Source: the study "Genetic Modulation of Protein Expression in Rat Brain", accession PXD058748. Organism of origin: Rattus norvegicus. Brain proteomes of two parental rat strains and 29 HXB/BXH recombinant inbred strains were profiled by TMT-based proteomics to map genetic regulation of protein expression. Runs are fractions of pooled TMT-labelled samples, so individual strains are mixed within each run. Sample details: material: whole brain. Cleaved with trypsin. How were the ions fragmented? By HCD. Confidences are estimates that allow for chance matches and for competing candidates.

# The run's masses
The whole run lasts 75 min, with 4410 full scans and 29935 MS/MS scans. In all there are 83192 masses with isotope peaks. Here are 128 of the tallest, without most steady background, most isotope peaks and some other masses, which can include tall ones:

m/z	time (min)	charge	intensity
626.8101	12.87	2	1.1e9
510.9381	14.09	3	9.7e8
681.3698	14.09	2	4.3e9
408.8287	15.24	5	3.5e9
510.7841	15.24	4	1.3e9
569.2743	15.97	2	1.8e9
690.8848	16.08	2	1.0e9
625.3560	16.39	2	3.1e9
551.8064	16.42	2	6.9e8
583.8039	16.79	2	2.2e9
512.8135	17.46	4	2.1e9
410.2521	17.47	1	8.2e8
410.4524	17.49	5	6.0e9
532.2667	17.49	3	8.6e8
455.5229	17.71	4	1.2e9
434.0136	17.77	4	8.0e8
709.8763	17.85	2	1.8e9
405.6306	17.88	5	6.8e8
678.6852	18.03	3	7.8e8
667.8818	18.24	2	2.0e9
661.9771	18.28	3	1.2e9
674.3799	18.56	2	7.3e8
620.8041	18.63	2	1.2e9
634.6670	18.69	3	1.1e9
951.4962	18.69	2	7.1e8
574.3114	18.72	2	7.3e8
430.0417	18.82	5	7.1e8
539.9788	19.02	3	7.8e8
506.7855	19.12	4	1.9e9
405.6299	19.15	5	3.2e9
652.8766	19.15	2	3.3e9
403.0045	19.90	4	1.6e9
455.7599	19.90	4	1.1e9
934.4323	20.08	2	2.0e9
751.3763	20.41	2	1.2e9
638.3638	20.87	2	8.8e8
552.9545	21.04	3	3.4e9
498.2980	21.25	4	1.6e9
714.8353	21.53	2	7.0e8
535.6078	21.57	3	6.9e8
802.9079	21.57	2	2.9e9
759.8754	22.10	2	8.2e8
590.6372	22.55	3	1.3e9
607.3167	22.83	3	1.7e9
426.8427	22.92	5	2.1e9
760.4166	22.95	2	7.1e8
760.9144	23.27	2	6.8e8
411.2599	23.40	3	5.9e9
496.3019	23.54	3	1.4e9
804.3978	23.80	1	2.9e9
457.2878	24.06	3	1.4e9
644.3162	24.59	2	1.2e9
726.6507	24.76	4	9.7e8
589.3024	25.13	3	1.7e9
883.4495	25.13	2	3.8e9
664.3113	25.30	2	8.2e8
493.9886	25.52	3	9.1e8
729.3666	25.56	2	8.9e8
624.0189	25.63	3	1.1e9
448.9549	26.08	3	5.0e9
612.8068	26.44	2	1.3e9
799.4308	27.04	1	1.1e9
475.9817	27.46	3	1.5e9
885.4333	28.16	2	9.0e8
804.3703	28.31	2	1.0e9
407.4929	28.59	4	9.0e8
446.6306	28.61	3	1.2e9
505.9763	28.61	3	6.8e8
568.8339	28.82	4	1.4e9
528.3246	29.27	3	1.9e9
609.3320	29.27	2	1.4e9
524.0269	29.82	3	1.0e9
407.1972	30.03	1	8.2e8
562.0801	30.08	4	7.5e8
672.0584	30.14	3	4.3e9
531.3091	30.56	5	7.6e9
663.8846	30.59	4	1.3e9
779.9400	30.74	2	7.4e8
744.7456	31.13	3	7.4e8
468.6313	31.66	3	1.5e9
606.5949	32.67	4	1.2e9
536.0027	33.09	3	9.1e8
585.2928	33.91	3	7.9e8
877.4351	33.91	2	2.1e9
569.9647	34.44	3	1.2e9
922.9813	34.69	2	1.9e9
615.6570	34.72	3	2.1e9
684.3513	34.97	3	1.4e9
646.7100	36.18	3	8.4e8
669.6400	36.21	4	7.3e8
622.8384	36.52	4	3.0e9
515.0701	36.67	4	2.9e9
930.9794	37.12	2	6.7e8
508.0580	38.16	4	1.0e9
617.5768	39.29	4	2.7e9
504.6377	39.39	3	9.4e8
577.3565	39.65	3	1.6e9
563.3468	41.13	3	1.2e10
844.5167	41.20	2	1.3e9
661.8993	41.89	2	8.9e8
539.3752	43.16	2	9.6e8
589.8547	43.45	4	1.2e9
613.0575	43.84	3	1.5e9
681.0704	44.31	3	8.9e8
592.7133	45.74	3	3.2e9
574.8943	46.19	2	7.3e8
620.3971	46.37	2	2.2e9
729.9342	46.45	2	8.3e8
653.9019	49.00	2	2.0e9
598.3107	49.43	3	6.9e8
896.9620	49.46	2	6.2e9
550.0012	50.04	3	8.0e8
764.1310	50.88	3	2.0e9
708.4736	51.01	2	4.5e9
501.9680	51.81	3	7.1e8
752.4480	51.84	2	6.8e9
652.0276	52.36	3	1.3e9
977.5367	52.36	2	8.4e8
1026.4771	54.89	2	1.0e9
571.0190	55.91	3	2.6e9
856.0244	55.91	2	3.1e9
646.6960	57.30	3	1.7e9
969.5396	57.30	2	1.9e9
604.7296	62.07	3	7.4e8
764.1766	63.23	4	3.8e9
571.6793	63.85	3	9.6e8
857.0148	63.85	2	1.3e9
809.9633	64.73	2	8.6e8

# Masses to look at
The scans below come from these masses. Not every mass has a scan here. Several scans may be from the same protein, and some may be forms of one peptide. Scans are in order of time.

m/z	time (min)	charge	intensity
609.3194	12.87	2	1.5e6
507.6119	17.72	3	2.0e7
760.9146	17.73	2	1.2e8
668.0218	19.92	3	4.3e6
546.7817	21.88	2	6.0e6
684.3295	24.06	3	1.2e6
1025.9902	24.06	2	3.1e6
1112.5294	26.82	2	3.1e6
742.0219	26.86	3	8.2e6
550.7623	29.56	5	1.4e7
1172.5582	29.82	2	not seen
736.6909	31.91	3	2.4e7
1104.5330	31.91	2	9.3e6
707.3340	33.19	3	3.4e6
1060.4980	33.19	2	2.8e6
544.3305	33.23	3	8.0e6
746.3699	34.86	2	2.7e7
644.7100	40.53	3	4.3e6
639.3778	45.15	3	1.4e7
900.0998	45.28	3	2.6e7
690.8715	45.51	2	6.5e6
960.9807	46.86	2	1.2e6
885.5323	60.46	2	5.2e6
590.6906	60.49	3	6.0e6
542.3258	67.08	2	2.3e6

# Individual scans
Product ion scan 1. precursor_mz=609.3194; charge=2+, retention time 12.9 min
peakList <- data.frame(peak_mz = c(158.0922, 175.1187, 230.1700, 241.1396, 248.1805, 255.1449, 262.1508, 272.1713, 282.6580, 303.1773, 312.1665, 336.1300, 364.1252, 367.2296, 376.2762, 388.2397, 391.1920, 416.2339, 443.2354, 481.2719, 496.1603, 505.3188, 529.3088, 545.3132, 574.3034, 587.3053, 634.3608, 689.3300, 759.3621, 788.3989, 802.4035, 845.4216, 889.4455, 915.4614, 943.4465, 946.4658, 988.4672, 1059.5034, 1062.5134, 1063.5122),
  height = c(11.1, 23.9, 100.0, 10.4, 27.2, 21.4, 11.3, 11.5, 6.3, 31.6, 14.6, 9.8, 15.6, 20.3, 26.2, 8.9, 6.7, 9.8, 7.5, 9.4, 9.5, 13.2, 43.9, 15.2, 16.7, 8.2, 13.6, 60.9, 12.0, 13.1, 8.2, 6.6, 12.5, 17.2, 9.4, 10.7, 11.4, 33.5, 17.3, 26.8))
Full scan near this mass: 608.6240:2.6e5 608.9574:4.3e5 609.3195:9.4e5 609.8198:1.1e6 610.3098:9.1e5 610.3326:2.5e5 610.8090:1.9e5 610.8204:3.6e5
Fragment ions: 175.1187: y1 +R, 272.1713: y2 +P, 529.3088: y5 +VTG, 802.4035: y8 +ASD, 416.2339: b2 +(tmt)-GE, 574.3034: b4 +AS, 689.3300: b5 +D, 788.3989: b6 +V, 889.4455: b7 +T, 946.4658: b8 +G, 158.0922: y1-NH3, 255.1449: y2-NH3, 312.1665: y3-NH3, 388.2397: a2, 230.1700: intact tag
Interpretation: (tmt)-GEASDVTGPR
Assignment confidence: 99%
Runners-up: -

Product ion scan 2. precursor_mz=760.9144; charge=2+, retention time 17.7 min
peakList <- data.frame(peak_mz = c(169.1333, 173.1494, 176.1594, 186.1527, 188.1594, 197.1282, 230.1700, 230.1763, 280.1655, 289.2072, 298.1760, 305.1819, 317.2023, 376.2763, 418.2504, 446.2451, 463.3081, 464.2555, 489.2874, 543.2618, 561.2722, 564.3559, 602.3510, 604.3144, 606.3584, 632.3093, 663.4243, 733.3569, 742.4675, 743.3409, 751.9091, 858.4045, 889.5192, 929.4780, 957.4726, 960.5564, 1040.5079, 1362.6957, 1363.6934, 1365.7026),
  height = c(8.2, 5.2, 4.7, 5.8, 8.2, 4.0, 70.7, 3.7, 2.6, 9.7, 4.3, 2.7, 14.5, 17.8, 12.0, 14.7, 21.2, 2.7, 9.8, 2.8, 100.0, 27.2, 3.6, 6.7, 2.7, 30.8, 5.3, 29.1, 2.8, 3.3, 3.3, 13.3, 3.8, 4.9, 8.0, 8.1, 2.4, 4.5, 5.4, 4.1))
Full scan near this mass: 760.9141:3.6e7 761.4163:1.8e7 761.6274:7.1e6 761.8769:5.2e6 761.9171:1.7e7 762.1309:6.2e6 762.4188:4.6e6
Fragment ions: 376.2763: y1 +K(tmt), 463.3081: y2 +S, 564.3559: y3 +T, 663.4243: y4 +V, 889.5192: y6 +EP, 960.5564: y7 +A, 317.2023: b1 +(tmt)-S, 446.2451: b2 +E, 561.2722: b3 +D, 632.3093: b4 +A, 858.4045: b6 +EP, 957.4726: b7 +V, 742.4675: y5-H2O, 543.2618: b3-H2O, 743.3409: b5-H2O, 1040.5079: b8-H2O, 289.2072: a1, 418.2504: a2, 604.3144: a4, 929.4780: a7, 751.9091: prec-H2O 2+, 169.1333: int PV-CO, 197.1282: int PV, 280.1655: int PVT-H2O, 298.1760: int PVT, 230.1700: intact tag
Interpretation: (tmt)-SEDAEPVTSK(tmt)
Assignment confidence: 99%
Runners-up: -

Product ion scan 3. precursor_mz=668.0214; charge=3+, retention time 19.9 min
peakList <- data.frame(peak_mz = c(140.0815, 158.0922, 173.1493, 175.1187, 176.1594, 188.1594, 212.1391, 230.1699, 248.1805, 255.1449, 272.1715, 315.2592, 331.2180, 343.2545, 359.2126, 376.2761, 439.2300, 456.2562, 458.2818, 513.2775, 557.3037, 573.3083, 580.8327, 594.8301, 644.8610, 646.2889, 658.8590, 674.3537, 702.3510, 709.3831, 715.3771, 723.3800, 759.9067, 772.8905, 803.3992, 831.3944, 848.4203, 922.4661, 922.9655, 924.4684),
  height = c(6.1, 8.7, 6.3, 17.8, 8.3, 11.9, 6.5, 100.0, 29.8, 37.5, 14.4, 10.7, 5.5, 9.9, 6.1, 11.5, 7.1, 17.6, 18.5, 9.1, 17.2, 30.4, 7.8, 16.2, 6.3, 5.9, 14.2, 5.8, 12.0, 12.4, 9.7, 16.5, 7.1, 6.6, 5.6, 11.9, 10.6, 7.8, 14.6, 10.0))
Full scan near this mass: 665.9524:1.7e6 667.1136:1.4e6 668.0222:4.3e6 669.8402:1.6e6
Fragment ions: 175.1187: y1 +R, 272.1715: y2 +P, 456.2562: y4 +PS, 557.3037: y5 +T, 715.3771: y10 2+, 772.8905: y11 2+ +D, 343.2545: b1 +(tmt)-L, 458.2818: b2 +D, 573.3083: b3 +D, 702.3510: b4 +E, 831.3944: b5 +E, 594.8301: b6 2+ +K(tmt), 658.8590: b7 2+ +Q, 723.3800: b8 2+ +E, 158.0922: y1-NH3, 255.1449: y2-NH3, 439.2300: y4-NH3, 315.2592: a1, 674.3537: a4, 803.3992: a5, 230.1699: intact tag
Interpretation: (tmt)-LDDEEK(tmt)QETPSPR
Assignment confidence: 99%
Runners-up: -

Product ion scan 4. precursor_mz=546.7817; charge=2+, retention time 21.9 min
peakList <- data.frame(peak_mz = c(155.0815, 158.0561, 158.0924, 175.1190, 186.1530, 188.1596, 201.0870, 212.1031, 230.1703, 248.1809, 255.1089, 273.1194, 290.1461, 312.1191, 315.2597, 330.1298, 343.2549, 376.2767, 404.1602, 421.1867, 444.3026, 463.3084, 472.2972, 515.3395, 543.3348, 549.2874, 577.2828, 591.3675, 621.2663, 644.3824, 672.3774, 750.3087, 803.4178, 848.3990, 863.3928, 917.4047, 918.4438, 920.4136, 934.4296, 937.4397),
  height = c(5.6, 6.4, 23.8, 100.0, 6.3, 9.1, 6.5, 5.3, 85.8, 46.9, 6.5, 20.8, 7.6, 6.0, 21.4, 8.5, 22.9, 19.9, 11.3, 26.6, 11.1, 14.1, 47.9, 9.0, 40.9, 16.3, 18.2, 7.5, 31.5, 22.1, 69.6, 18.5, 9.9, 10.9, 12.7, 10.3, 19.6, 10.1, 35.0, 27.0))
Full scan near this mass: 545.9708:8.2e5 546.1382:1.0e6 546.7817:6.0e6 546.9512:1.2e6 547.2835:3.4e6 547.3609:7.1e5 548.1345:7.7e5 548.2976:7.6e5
Fragment ions: 175.1190: y1 +R, 290.1461: y2 +D, 421.1867: y3 +M, 621.2663: y5 +AE, 750.3087: y6 +E, 343.2549: b1 +(tmt)-L, 472.2972: b2 +E, 543.3348: b3 +A, 672.3774: b4 +E, 803.4178: b5 +M, 918.4438: b6 +D, 158.0924: y1-NH3, 273.1194: y2-NH3, 404.1602: y3-NH3, 315.2597: a1, 444.3026: a2, 515.3395: a3, 644.3824: a4, 201.0870: int EA, 312.1191: int EAE-H2O, 330.1298: int EAE, 230.1703: intact tag
Interpretation: (tmt)-LEAEMDR
Assignment confidence: 99%
Runners-up: -

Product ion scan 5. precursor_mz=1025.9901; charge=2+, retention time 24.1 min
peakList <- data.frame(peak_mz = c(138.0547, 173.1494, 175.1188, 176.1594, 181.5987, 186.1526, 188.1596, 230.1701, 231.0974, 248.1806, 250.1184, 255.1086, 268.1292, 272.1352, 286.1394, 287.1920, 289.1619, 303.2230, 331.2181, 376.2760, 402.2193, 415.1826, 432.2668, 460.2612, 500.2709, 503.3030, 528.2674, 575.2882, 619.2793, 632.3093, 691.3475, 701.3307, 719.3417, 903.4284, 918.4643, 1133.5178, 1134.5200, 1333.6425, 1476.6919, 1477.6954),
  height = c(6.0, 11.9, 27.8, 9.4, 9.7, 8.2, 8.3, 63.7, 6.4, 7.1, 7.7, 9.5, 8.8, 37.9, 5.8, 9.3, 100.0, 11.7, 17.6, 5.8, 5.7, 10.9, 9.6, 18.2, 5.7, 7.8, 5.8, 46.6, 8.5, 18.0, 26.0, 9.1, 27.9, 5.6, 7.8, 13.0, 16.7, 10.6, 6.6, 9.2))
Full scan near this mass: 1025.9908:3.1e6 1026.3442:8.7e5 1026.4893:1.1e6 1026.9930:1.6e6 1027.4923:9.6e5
Fragment ions: 175.1188: y1 +R, 289.1619: y2 +N, 619.2793: y6, 918.4643: y9 +LVS, 1476.6919: y15, 331.2181: b1 +(tmt)-T, 460.2612: b2 +E, 575.2882: b3 +D, 632.3093: b4 +G, 719.3417: b5 +S, 903.4284: b7 +PS, 1133.5178: b9 +TE, 272.1352: y2-NH3, 701.3307: b5-H2O, 303.2230: a1, 432.2668: a2, 691.3475: a5, 231.0974: int TE, 268.1292: int PST-H2O, 286.1394: int PST, 415.1826: int PSTE, 528.2674: int PSTEL, 230.1701: intact tag, 1134.5200: b9 isotope, 1477.6954: y15 isotope
Interpretation: (tmt)-TEDGSPSTELVSGASDNR
Assignment confidence: 99%
Runners-up: -

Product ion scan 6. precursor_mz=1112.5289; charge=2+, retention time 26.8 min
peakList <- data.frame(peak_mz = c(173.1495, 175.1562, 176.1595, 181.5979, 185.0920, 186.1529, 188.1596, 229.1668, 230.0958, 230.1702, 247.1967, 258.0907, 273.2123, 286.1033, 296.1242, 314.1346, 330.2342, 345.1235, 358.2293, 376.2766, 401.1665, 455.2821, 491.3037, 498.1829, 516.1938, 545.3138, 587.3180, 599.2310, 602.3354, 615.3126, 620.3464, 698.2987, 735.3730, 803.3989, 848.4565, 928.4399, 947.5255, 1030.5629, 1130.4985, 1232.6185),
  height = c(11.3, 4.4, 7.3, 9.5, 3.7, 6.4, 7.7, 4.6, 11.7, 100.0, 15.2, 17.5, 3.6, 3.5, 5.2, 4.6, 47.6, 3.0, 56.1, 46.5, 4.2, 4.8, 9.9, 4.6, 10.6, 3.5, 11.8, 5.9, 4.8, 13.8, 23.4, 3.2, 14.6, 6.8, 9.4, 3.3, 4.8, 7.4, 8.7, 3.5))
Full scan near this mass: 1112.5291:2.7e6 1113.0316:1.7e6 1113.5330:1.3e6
Fragment ions: 376.2766: y1 +K(tmt), 491.3037: y2 +D, 620.3464: y3 +E, 735.3730: y4 +D, 848.4565: y5 +I, 947.5255: y6 +V, 358.2293: b1 +(tmt)-Q, 455.2821: b2 +P, 615.3126: b3 +C(cam), 928.4399: b6 +PSE, 1130.4985: b8 +SD, 602.3354: y3-H2O, 1030.5629: y7-CH4SO, 1232.6185: y9-CH4SO, 330.2342: a1, 587.3180: a3, 185.0920: int PS, 230.0958: int PC(cam)-CO, 258.0907: int PC(cam), 296.1242: int PSE-H2O, 314.1346: int PSE, 345.1235: int C(cam)PS, 401.1665: int PSES, 516.1938: int PSESD, 230.1702: intact tag
Interpretation: (tmt)-QPC(cam)PSESDM(ox)VIDEDK(tmt)
Assignment confidence: 99%
Runners-up: -

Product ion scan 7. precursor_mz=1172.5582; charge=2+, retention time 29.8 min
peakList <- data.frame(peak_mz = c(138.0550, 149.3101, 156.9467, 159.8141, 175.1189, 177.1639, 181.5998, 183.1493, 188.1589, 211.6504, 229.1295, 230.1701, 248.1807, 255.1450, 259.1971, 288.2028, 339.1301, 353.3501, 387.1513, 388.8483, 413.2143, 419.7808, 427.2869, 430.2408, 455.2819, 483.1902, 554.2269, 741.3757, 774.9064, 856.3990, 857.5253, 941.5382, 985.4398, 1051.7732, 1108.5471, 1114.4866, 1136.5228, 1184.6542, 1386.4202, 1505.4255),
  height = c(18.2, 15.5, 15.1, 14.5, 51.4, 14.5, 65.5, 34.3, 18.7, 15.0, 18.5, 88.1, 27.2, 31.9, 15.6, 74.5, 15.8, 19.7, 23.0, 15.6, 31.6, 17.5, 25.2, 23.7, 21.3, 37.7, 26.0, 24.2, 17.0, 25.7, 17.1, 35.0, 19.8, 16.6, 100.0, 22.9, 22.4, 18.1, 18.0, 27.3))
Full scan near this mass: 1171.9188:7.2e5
Fragment ions: 175.1189: y1 +R, 430.2408: y4 +PSA, 941.5382: y9, 455.2819: b3 +(tmt)-GPA, 741.3757: b6 +GND, 856.3990: b7 +D, 985.4398: b8 +E, 1114.4866: b9 +E, 229.1295: y2-NH3, 413.2143: y4-NH3, 259.1971: a1, 427.2869: a3, 230.1701: intact tag
Interpretation: (tmt)-GPAGNDDEESSDSTPLLPSAR
Assignment confidence: 90%
Runners-up: -

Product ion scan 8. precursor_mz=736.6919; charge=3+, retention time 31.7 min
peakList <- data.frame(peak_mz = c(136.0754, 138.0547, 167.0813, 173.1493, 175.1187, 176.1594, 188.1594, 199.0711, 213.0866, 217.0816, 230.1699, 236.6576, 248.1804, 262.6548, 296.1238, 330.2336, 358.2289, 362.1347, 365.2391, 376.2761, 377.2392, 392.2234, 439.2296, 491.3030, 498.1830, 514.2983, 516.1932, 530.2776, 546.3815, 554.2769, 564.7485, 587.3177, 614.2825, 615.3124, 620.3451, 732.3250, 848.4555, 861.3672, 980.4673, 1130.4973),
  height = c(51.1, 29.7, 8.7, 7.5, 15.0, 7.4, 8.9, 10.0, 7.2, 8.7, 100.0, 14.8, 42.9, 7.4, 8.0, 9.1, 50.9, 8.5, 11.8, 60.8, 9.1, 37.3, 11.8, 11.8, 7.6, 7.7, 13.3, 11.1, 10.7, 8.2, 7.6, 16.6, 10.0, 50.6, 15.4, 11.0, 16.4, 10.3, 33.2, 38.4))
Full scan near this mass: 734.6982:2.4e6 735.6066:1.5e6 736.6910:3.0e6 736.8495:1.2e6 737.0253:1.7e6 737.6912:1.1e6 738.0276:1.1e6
Relative to scan 6, this peptide measures about 15.99 Da lighter. Shared peaks include that scan's b1, b3, b8, y1, y2, y3 and y5.
Fragment ions: 376.2761: y1 +K(tmt), 491.3030: y2 +D, 620.3451: y3 +E, 848.4555: y5 +ID, 358.2289: b1 +(tmt)-Q, 615.3124: b3 +PC(cam), 1130.4973: b8, 330.2336: a1, 587.3177: a3, 516.1932: int PSESD, 230.1699: intact tag
Interpretation: (tmt)-QPC(cam)PSESDMVIDEDK(tmt)
Assignment confidence: 99%
Runners-up: -

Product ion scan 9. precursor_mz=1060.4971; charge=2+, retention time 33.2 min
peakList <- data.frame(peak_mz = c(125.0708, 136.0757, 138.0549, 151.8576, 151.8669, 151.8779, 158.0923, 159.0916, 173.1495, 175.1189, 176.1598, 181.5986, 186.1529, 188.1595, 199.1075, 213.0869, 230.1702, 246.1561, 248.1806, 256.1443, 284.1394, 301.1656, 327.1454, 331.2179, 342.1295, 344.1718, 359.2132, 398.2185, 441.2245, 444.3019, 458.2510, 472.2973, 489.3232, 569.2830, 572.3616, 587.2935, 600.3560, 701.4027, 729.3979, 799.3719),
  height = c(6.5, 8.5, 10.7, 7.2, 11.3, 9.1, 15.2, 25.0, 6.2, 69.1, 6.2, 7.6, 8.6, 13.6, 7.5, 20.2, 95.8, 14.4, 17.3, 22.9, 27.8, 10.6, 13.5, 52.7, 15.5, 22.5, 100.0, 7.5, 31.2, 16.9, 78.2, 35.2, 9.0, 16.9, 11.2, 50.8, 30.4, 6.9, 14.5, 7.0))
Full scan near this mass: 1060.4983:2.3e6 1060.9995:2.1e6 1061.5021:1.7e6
Fragment ions: 175.1189: y1 +R, 458.2510: y3 +PW, 587.2935: y4 +E, 799.3719: y6 +PD, 359.2132: b1 +(tmt)-E, 472.2973: b2 +L, 600.3560: b3 +Q, 729.3979: b4 +E, 158.0923: y1-NH3, 344.1718: y2-NH3, 441.2245: y3-NH3, 569.2830: y4-H2O, 331.2179: a1, 444.3019: a2, 572.3616: a3, 701.4027: a4, 213.0869: int PD, 256.1443: int PW-CO, 284.1394: int PW, 342.1295: int PDE, 136.0757: imm Y, 159.0916: imm W, 230.1702: intact tag
Interpretation: (tmt)-ELQENNSNYPDEPWR
Assignment confidence: 99%
Runners-up: -

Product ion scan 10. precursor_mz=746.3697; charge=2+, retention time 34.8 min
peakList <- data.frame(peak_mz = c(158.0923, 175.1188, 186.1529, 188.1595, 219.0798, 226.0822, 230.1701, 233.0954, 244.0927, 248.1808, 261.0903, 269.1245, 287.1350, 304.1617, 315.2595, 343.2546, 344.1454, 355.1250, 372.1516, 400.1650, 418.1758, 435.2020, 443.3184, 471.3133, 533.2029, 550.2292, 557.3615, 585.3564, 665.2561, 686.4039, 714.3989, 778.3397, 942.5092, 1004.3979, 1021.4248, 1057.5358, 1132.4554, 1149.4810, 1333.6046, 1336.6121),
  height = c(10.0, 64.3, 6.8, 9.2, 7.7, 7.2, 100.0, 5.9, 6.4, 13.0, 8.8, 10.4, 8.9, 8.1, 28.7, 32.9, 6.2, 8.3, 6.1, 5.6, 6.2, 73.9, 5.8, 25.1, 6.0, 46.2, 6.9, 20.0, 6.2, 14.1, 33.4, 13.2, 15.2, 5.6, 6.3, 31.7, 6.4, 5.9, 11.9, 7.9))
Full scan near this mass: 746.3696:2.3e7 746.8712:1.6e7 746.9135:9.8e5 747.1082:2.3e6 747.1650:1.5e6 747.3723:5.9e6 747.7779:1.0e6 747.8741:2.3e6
Fragment ions: 175.1188: y1 +R, 304.1617: y2 +E, 435.2020: y3 +M, 550.2292: y4 +D, 665.2561: y5 +D, 778.3397: y6 +L, 1021.4248: y8 +NE, 1149.4810: y9 +Q, 343.2546: b1 +(tmt)-L, 471.3133: b2 +Q, 585.3564: b3 +N, 714.3989: b4 +E, 942.5092: b6 +LD, 1057.5358: b7 +D, 158.0923: y1-NH3, 287.1350: y2-NH3, 418.1758: y3-NH3, 533.2029: y4-NH3, 1004.3979: y8-NH3, 1132.4554: y9-NH3, 315.2595: a1, 443.3184: a2, 557.3615: a3, 686.4039: a4, 226.0822: int NE-H2O, 233.0954: int ME-CO, 244.0927: int NE, 261.0903: int ME, 344.1454: int LDD, 372.1516: int QNE, 230.1701: intact tag
Interpretation: (tmt)-LQNELDDMER
Assignment confidence: 99%
Runners-up: -

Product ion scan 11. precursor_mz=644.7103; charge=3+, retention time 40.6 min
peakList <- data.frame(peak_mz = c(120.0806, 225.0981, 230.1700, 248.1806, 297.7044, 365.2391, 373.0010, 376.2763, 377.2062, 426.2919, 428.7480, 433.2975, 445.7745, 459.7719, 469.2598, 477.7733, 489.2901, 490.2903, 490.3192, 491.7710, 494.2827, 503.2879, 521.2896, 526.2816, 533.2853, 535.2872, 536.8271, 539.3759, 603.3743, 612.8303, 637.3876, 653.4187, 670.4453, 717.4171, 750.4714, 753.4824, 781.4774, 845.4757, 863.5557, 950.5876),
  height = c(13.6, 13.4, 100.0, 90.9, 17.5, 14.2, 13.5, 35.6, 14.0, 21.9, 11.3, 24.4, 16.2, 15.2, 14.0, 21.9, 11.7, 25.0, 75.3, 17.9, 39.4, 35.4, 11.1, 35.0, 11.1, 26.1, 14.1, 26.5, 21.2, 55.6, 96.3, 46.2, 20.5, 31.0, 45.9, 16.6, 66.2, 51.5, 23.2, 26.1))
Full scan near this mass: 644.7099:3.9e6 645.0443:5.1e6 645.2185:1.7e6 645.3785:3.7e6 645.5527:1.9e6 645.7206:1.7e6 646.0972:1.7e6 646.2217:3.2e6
Fragment ions: 376.2763: y1 +K(tmt), 433.2975: y2 +G, 490.3192: y3 +G, 637.3876: y4 +F, 750.4714: y5 +L, 863.5557: y6 +L, 950.5876: y7 +S, 377.2062: b1 +(tmt)-M(ox), 490.2903: b2 +L, 603.3743: b3 +L, 717.4171: b4 +N, 845.4757: b5 +Q, 491.7710: b6 2+ +H, 535.2872: b7 2+ +S, 426.2919: b2-CH4SO, 539.3759: b3-CH4SO, 653.4187: b4-CH4SO, 781.4774: b5-CH4SO, 526.2816: b7-H2O 2+, 225.0981: int HS, 120.0806: imm F, 230.1700: intact tag
Interpretation: (tmt)-M(ox)LLNQHSLLFGGK(tmt)
Assignment confidence: 99%
Runners-up: -

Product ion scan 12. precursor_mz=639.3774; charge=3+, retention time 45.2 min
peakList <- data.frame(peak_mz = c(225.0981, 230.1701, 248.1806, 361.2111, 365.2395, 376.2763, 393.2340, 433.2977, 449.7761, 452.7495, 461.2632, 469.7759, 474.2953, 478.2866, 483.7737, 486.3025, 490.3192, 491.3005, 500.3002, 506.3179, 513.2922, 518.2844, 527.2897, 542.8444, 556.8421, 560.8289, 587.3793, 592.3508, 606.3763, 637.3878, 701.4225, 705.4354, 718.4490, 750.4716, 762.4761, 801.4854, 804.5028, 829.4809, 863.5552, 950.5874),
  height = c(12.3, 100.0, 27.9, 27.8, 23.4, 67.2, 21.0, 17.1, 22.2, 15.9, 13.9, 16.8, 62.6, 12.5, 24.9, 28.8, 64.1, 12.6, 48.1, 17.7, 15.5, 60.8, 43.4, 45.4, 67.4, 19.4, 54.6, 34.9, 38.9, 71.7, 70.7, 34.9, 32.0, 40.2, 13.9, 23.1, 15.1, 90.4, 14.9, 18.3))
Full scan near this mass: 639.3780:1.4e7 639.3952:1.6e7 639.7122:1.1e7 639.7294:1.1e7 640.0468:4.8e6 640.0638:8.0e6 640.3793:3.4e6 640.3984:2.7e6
Compared with scan 11, this peptide measures about 16.00 Da lighter. Shared peaks include that scan's y1, y2, y3, y4, y5, y6 and y7. Shifted by that mass: scan 11's b1 to 361.2111, b2 to 474.2953, b3 to 587.3793, b4 to 701.4225, b5 to 829.4809.
Fragment ions: 376.2763: y1 +K(tmt), 433.2977: y2 +G, 490.3192: y3 +G, 637.3878: y4 +F, 750.4716: y5 +L, 863.5552: y6 +L, 950.5874: y7 +S, 361.2111: b1 +(tmt)-M, 474.2953: b2 +L, 587.3793: b3 +L, 701.4225: b4 +N, 829.4809: b5 +Q, 483.7737: b6 2+ +H, 527.2897: b7 2+ +S, 518.2844: b7-H2O 2+, 801.4854: a5, 225.0981: int HS, 230.1701: intact tag
Interpretation: (tmt)-MLLNQHSLLFGGK(tmt)
Assignment confidence: 99%
Runners-up: -

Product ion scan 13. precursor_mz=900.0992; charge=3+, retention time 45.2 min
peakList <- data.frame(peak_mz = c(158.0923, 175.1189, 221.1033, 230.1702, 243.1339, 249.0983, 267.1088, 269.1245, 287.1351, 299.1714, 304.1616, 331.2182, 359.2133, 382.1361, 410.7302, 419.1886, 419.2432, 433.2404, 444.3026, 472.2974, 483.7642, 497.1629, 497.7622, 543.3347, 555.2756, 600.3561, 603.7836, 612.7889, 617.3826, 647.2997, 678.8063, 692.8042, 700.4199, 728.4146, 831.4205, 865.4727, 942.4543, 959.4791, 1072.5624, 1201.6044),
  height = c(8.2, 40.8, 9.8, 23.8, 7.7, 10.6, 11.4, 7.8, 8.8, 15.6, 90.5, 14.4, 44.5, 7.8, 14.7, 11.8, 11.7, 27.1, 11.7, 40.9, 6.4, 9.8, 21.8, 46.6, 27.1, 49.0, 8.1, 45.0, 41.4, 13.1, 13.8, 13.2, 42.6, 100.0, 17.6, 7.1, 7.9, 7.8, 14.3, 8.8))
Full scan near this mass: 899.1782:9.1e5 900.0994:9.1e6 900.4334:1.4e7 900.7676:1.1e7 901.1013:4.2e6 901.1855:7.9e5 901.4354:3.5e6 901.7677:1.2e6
Fragment ions: 175.1189: y1 +R, 304.1616: y2 +E, 419.1886: y3 +D, 831.4205: y7, 959.4791: y8 +Q, 1072.5624: y9 +L, 1201.6044: y10 +E, 359.2133: b1 +(tmt)-E, 472.2974: b2 +L, 543.3347: b3 +A, 600.3561: b4 +G, 728.4146: b5 +Q, 865.4727: b6 +H, 433.2404: b6 2+, 497.7622: b7 2+ +E, 555.2756: b8 2+ +D, 612.7889: b9 2+ +D, 692.8042: b10 2+ +C(cam), 158.0923: y1-NH3, 287.1351: y2-NH3, 942.4543: y8-NH3, 603.7836: b9-H2O 2+, 331.2182: a1, 444.3026: a2, 700.4199: a5, 243.1339: int LE, 249.0983: int HE-H2O, 267.1088: int HE, 299.1714: int LQG, 382.1361: int HED, 497.1629: int HEDD, 230.1702: intact tag
Interpretation: (tmt)-ELAGQHEDDC(cam)LELQGLLEDER
Assignment confidence: 99%
Runners-up: -

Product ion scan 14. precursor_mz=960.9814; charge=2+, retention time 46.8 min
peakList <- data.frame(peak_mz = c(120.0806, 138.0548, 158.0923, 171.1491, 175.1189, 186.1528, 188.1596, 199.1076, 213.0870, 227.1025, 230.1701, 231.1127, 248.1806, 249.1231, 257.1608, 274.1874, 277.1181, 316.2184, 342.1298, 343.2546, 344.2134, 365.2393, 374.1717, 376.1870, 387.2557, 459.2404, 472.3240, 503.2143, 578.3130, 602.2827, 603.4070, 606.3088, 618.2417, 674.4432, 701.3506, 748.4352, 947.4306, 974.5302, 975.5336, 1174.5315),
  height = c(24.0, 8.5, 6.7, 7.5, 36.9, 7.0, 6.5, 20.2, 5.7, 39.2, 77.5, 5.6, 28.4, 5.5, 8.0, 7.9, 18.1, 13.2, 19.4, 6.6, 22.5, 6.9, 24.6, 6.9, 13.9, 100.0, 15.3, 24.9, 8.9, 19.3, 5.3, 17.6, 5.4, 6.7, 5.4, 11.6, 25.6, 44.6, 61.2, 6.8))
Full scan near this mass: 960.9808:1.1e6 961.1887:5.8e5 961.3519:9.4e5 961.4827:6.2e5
Fragment ions: 175.1189: y1 +R, 274.1874: y2 +V, 472.3240: y4 +VV, 748.4352: y6 +FE, 974.5302: y8 +PE, 344.2134: b1 +(tmt)-N, 459.2404: b2 +D, 606.3088: b3 +F, 947.4306: b6 +PED, 158.0923: y1-NH3, 257.1608: y2-NH3, 316.2184: a1, 578.3130: a3, 199.1076: int PE-CO, 213.0870: int DP, 227.1025: int PE, 249.1231: int EF-CO, 277.1181: int EF, 342.1298: int PED, 374.1717: int FPE, 376.1870: int FEV, 503.2143: int PEFE, 602.2827: int PEFEV, 701.3506: int PEFEVV, 120.0806: imm F, 230.1701: intact tag
Interpretation: (tmt)-NDFPEDPEFEVVVR
Assignment confidence: 99%
Runners-up: -

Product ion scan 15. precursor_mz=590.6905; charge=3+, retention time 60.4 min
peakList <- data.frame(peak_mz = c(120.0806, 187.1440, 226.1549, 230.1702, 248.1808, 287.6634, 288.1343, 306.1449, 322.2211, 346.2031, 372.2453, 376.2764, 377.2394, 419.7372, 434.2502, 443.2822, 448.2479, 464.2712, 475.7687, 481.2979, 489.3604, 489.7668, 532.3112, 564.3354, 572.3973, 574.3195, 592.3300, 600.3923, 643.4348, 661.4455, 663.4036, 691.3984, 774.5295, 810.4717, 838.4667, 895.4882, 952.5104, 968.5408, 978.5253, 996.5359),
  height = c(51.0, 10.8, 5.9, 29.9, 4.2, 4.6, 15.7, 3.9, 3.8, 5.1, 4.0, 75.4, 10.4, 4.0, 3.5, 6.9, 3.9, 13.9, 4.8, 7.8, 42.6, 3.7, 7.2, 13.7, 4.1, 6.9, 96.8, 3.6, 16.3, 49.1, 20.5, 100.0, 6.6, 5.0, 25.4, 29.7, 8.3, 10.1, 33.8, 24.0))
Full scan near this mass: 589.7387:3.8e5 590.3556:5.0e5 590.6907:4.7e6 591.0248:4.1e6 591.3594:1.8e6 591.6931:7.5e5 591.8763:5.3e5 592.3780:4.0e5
Fragment ions: 376.2764: y1 +K(tmt), 489.3604: y2 +L, 661.4455: y4 +AT, 774.5295: y5 +L, 377.2394: b1 +(tmt)-F, 464.2712: b2 +S, 592.3300: b3 +Q, 691.3984: b4 +V, 838.4667: b5 +F, 895.4882: b6 +G, 996.5359: b7 +T, 572.3973: y3-H2O, 643.4348: y4-H2O, 322.2211: y4-H2O 2+, 574.3195: b3-H2O, 978.5253: b7-H2O, 564.3354: a3, 663.4036: a4, 810.4717: a5, 968.5408: a7, 288.1343: int FGT-H2O, 306.1449: int FGT, 120.0806: imm F, 230.1702: intact tag
Interpretation: (tmt)-FSQVFGTLATLK(tmt)
Assignment confidence: 99%
Runners-up: -

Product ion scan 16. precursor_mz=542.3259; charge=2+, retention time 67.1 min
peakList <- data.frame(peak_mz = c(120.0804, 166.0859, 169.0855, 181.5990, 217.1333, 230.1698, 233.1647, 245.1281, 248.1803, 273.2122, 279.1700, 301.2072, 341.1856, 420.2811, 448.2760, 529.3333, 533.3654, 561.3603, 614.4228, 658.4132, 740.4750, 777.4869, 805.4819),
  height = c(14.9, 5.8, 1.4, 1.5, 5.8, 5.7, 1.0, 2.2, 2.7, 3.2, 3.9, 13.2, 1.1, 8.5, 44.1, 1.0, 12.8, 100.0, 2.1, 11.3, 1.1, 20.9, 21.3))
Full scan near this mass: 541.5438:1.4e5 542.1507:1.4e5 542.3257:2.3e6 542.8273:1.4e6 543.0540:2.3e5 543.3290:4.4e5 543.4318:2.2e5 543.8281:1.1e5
Fragment ions: 166.0859: y1 +F, 279.1700: y2 +L, 301.2072: b1 +(tmt)-A, 448.2760: b2 +F, 561.3603: b3 +L, 658.4132: b4 +P, 805.4819: b5 +F, 273.2122: a1, 420.2811: a2, 533.3654: a3, 777.4869: a5, 217.1333: int PF-CO, 245.1281: int PF, 120.0804: imm F, 230.1698: intact tag
Interpretation: (tmt)-AFLPFLF
Assignment confidence: 99%
Runners-up: -

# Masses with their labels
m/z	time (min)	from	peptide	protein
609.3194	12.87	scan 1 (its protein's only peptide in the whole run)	(tmt)-GEASDVTGPR	Slc24a2 (rests on one peptide)
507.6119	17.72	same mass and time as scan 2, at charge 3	(tmt)-SEDAEPVTSK(tmt)	Enah
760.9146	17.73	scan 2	(tmt)-SEDAEPVTSK(tmt)	Enah
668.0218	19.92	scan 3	(tmt)-LDDEEK(tmt)QETPSPR	Reps2
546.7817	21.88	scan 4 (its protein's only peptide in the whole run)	(tmt)-LEAEMDR	Plcb4 (rests on one peptide)
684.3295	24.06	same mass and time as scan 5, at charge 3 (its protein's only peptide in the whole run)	(tmt)-TEDGSPSTELVSGASDNR	Elp2 (rests on one peptide)
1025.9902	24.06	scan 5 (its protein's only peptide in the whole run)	(tmt)-TEDGSPSTELVSGASDNR	Elp2 (rests on one peptide)
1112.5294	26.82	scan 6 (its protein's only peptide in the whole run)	(tmt)-QPC(cam)PSESDM(ox)VIDEDK(tmt)	Psip1 (rests on one peptide)
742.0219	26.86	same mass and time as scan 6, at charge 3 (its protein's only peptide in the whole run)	(tmt)-QPC(cam)PSESDM(ox)VIDEDK(tmt)	Psip1 (rests on one peptide)
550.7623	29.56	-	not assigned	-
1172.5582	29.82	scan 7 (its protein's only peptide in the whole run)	(tmt)-GPAGNDDEESSDSTPLLPSAR	Slc17a5 (rests on one peptide)
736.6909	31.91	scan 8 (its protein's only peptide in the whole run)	(tmt)-QPC(cam)PSESDMVIDEDK(tmt)	Psip1 (rests on one peptide)
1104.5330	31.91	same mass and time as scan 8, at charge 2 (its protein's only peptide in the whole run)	(tmt)-QPC(cam)PSESDMVIDEDK(tmt)	Psip1 (rests on one peptide)
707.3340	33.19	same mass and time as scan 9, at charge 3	(tmt)-ELQENNSNYPDEPWR	Reps2
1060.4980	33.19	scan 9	(tmt)-ELQENNSNYPDEPWR	Reps2
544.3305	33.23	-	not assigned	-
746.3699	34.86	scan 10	(tmt)-LQNELDDMER	Ccdc136
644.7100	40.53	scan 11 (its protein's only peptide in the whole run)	(tmt)-M(ox)LLNQHSLLFGGK(tmt)	Pdk1 (rests on one peptide)
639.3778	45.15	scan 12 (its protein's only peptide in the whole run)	(tmt)-MLLNQHSLLFGGK(tmt)	Pdk1 (rests on one peptide)
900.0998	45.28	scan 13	(tmt)-ELAGQHEDDC(cam)LELQGLLEDER	Ccdc136
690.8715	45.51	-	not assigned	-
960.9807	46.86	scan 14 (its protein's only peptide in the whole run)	(tmt)-NDFPEDPEFEVVVR	Pi4k2a (rests on one peptide)
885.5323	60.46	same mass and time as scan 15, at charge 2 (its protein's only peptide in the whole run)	(tmt)-FSQVFGTLATLK(tmt)	Tmem186 (rests on one peptide)
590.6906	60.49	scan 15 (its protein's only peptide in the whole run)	(tmt)-FSQVFGTLATLK(tmt)	Tmem186 (rests on one peptide)
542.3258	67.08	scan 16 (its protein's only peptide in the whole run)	(tmt)-AFLPFLF	Srd5a3 (rests on one peptide)

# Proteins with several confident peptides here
- Scans 3 and 9: 2 peptides of RALBP1 associated Eps domain containing 2 (Reps2, A0A8I6G7F0). These scans cover residues 163-175 and 250-264 of its 569 residues.
- Scans 10 and 13: 2 peptides of Coiled-coil domain containing 136 (Ccdc136, D4AAR7). These scans cover residues 189-209 and 290-299 of its 1249 residues.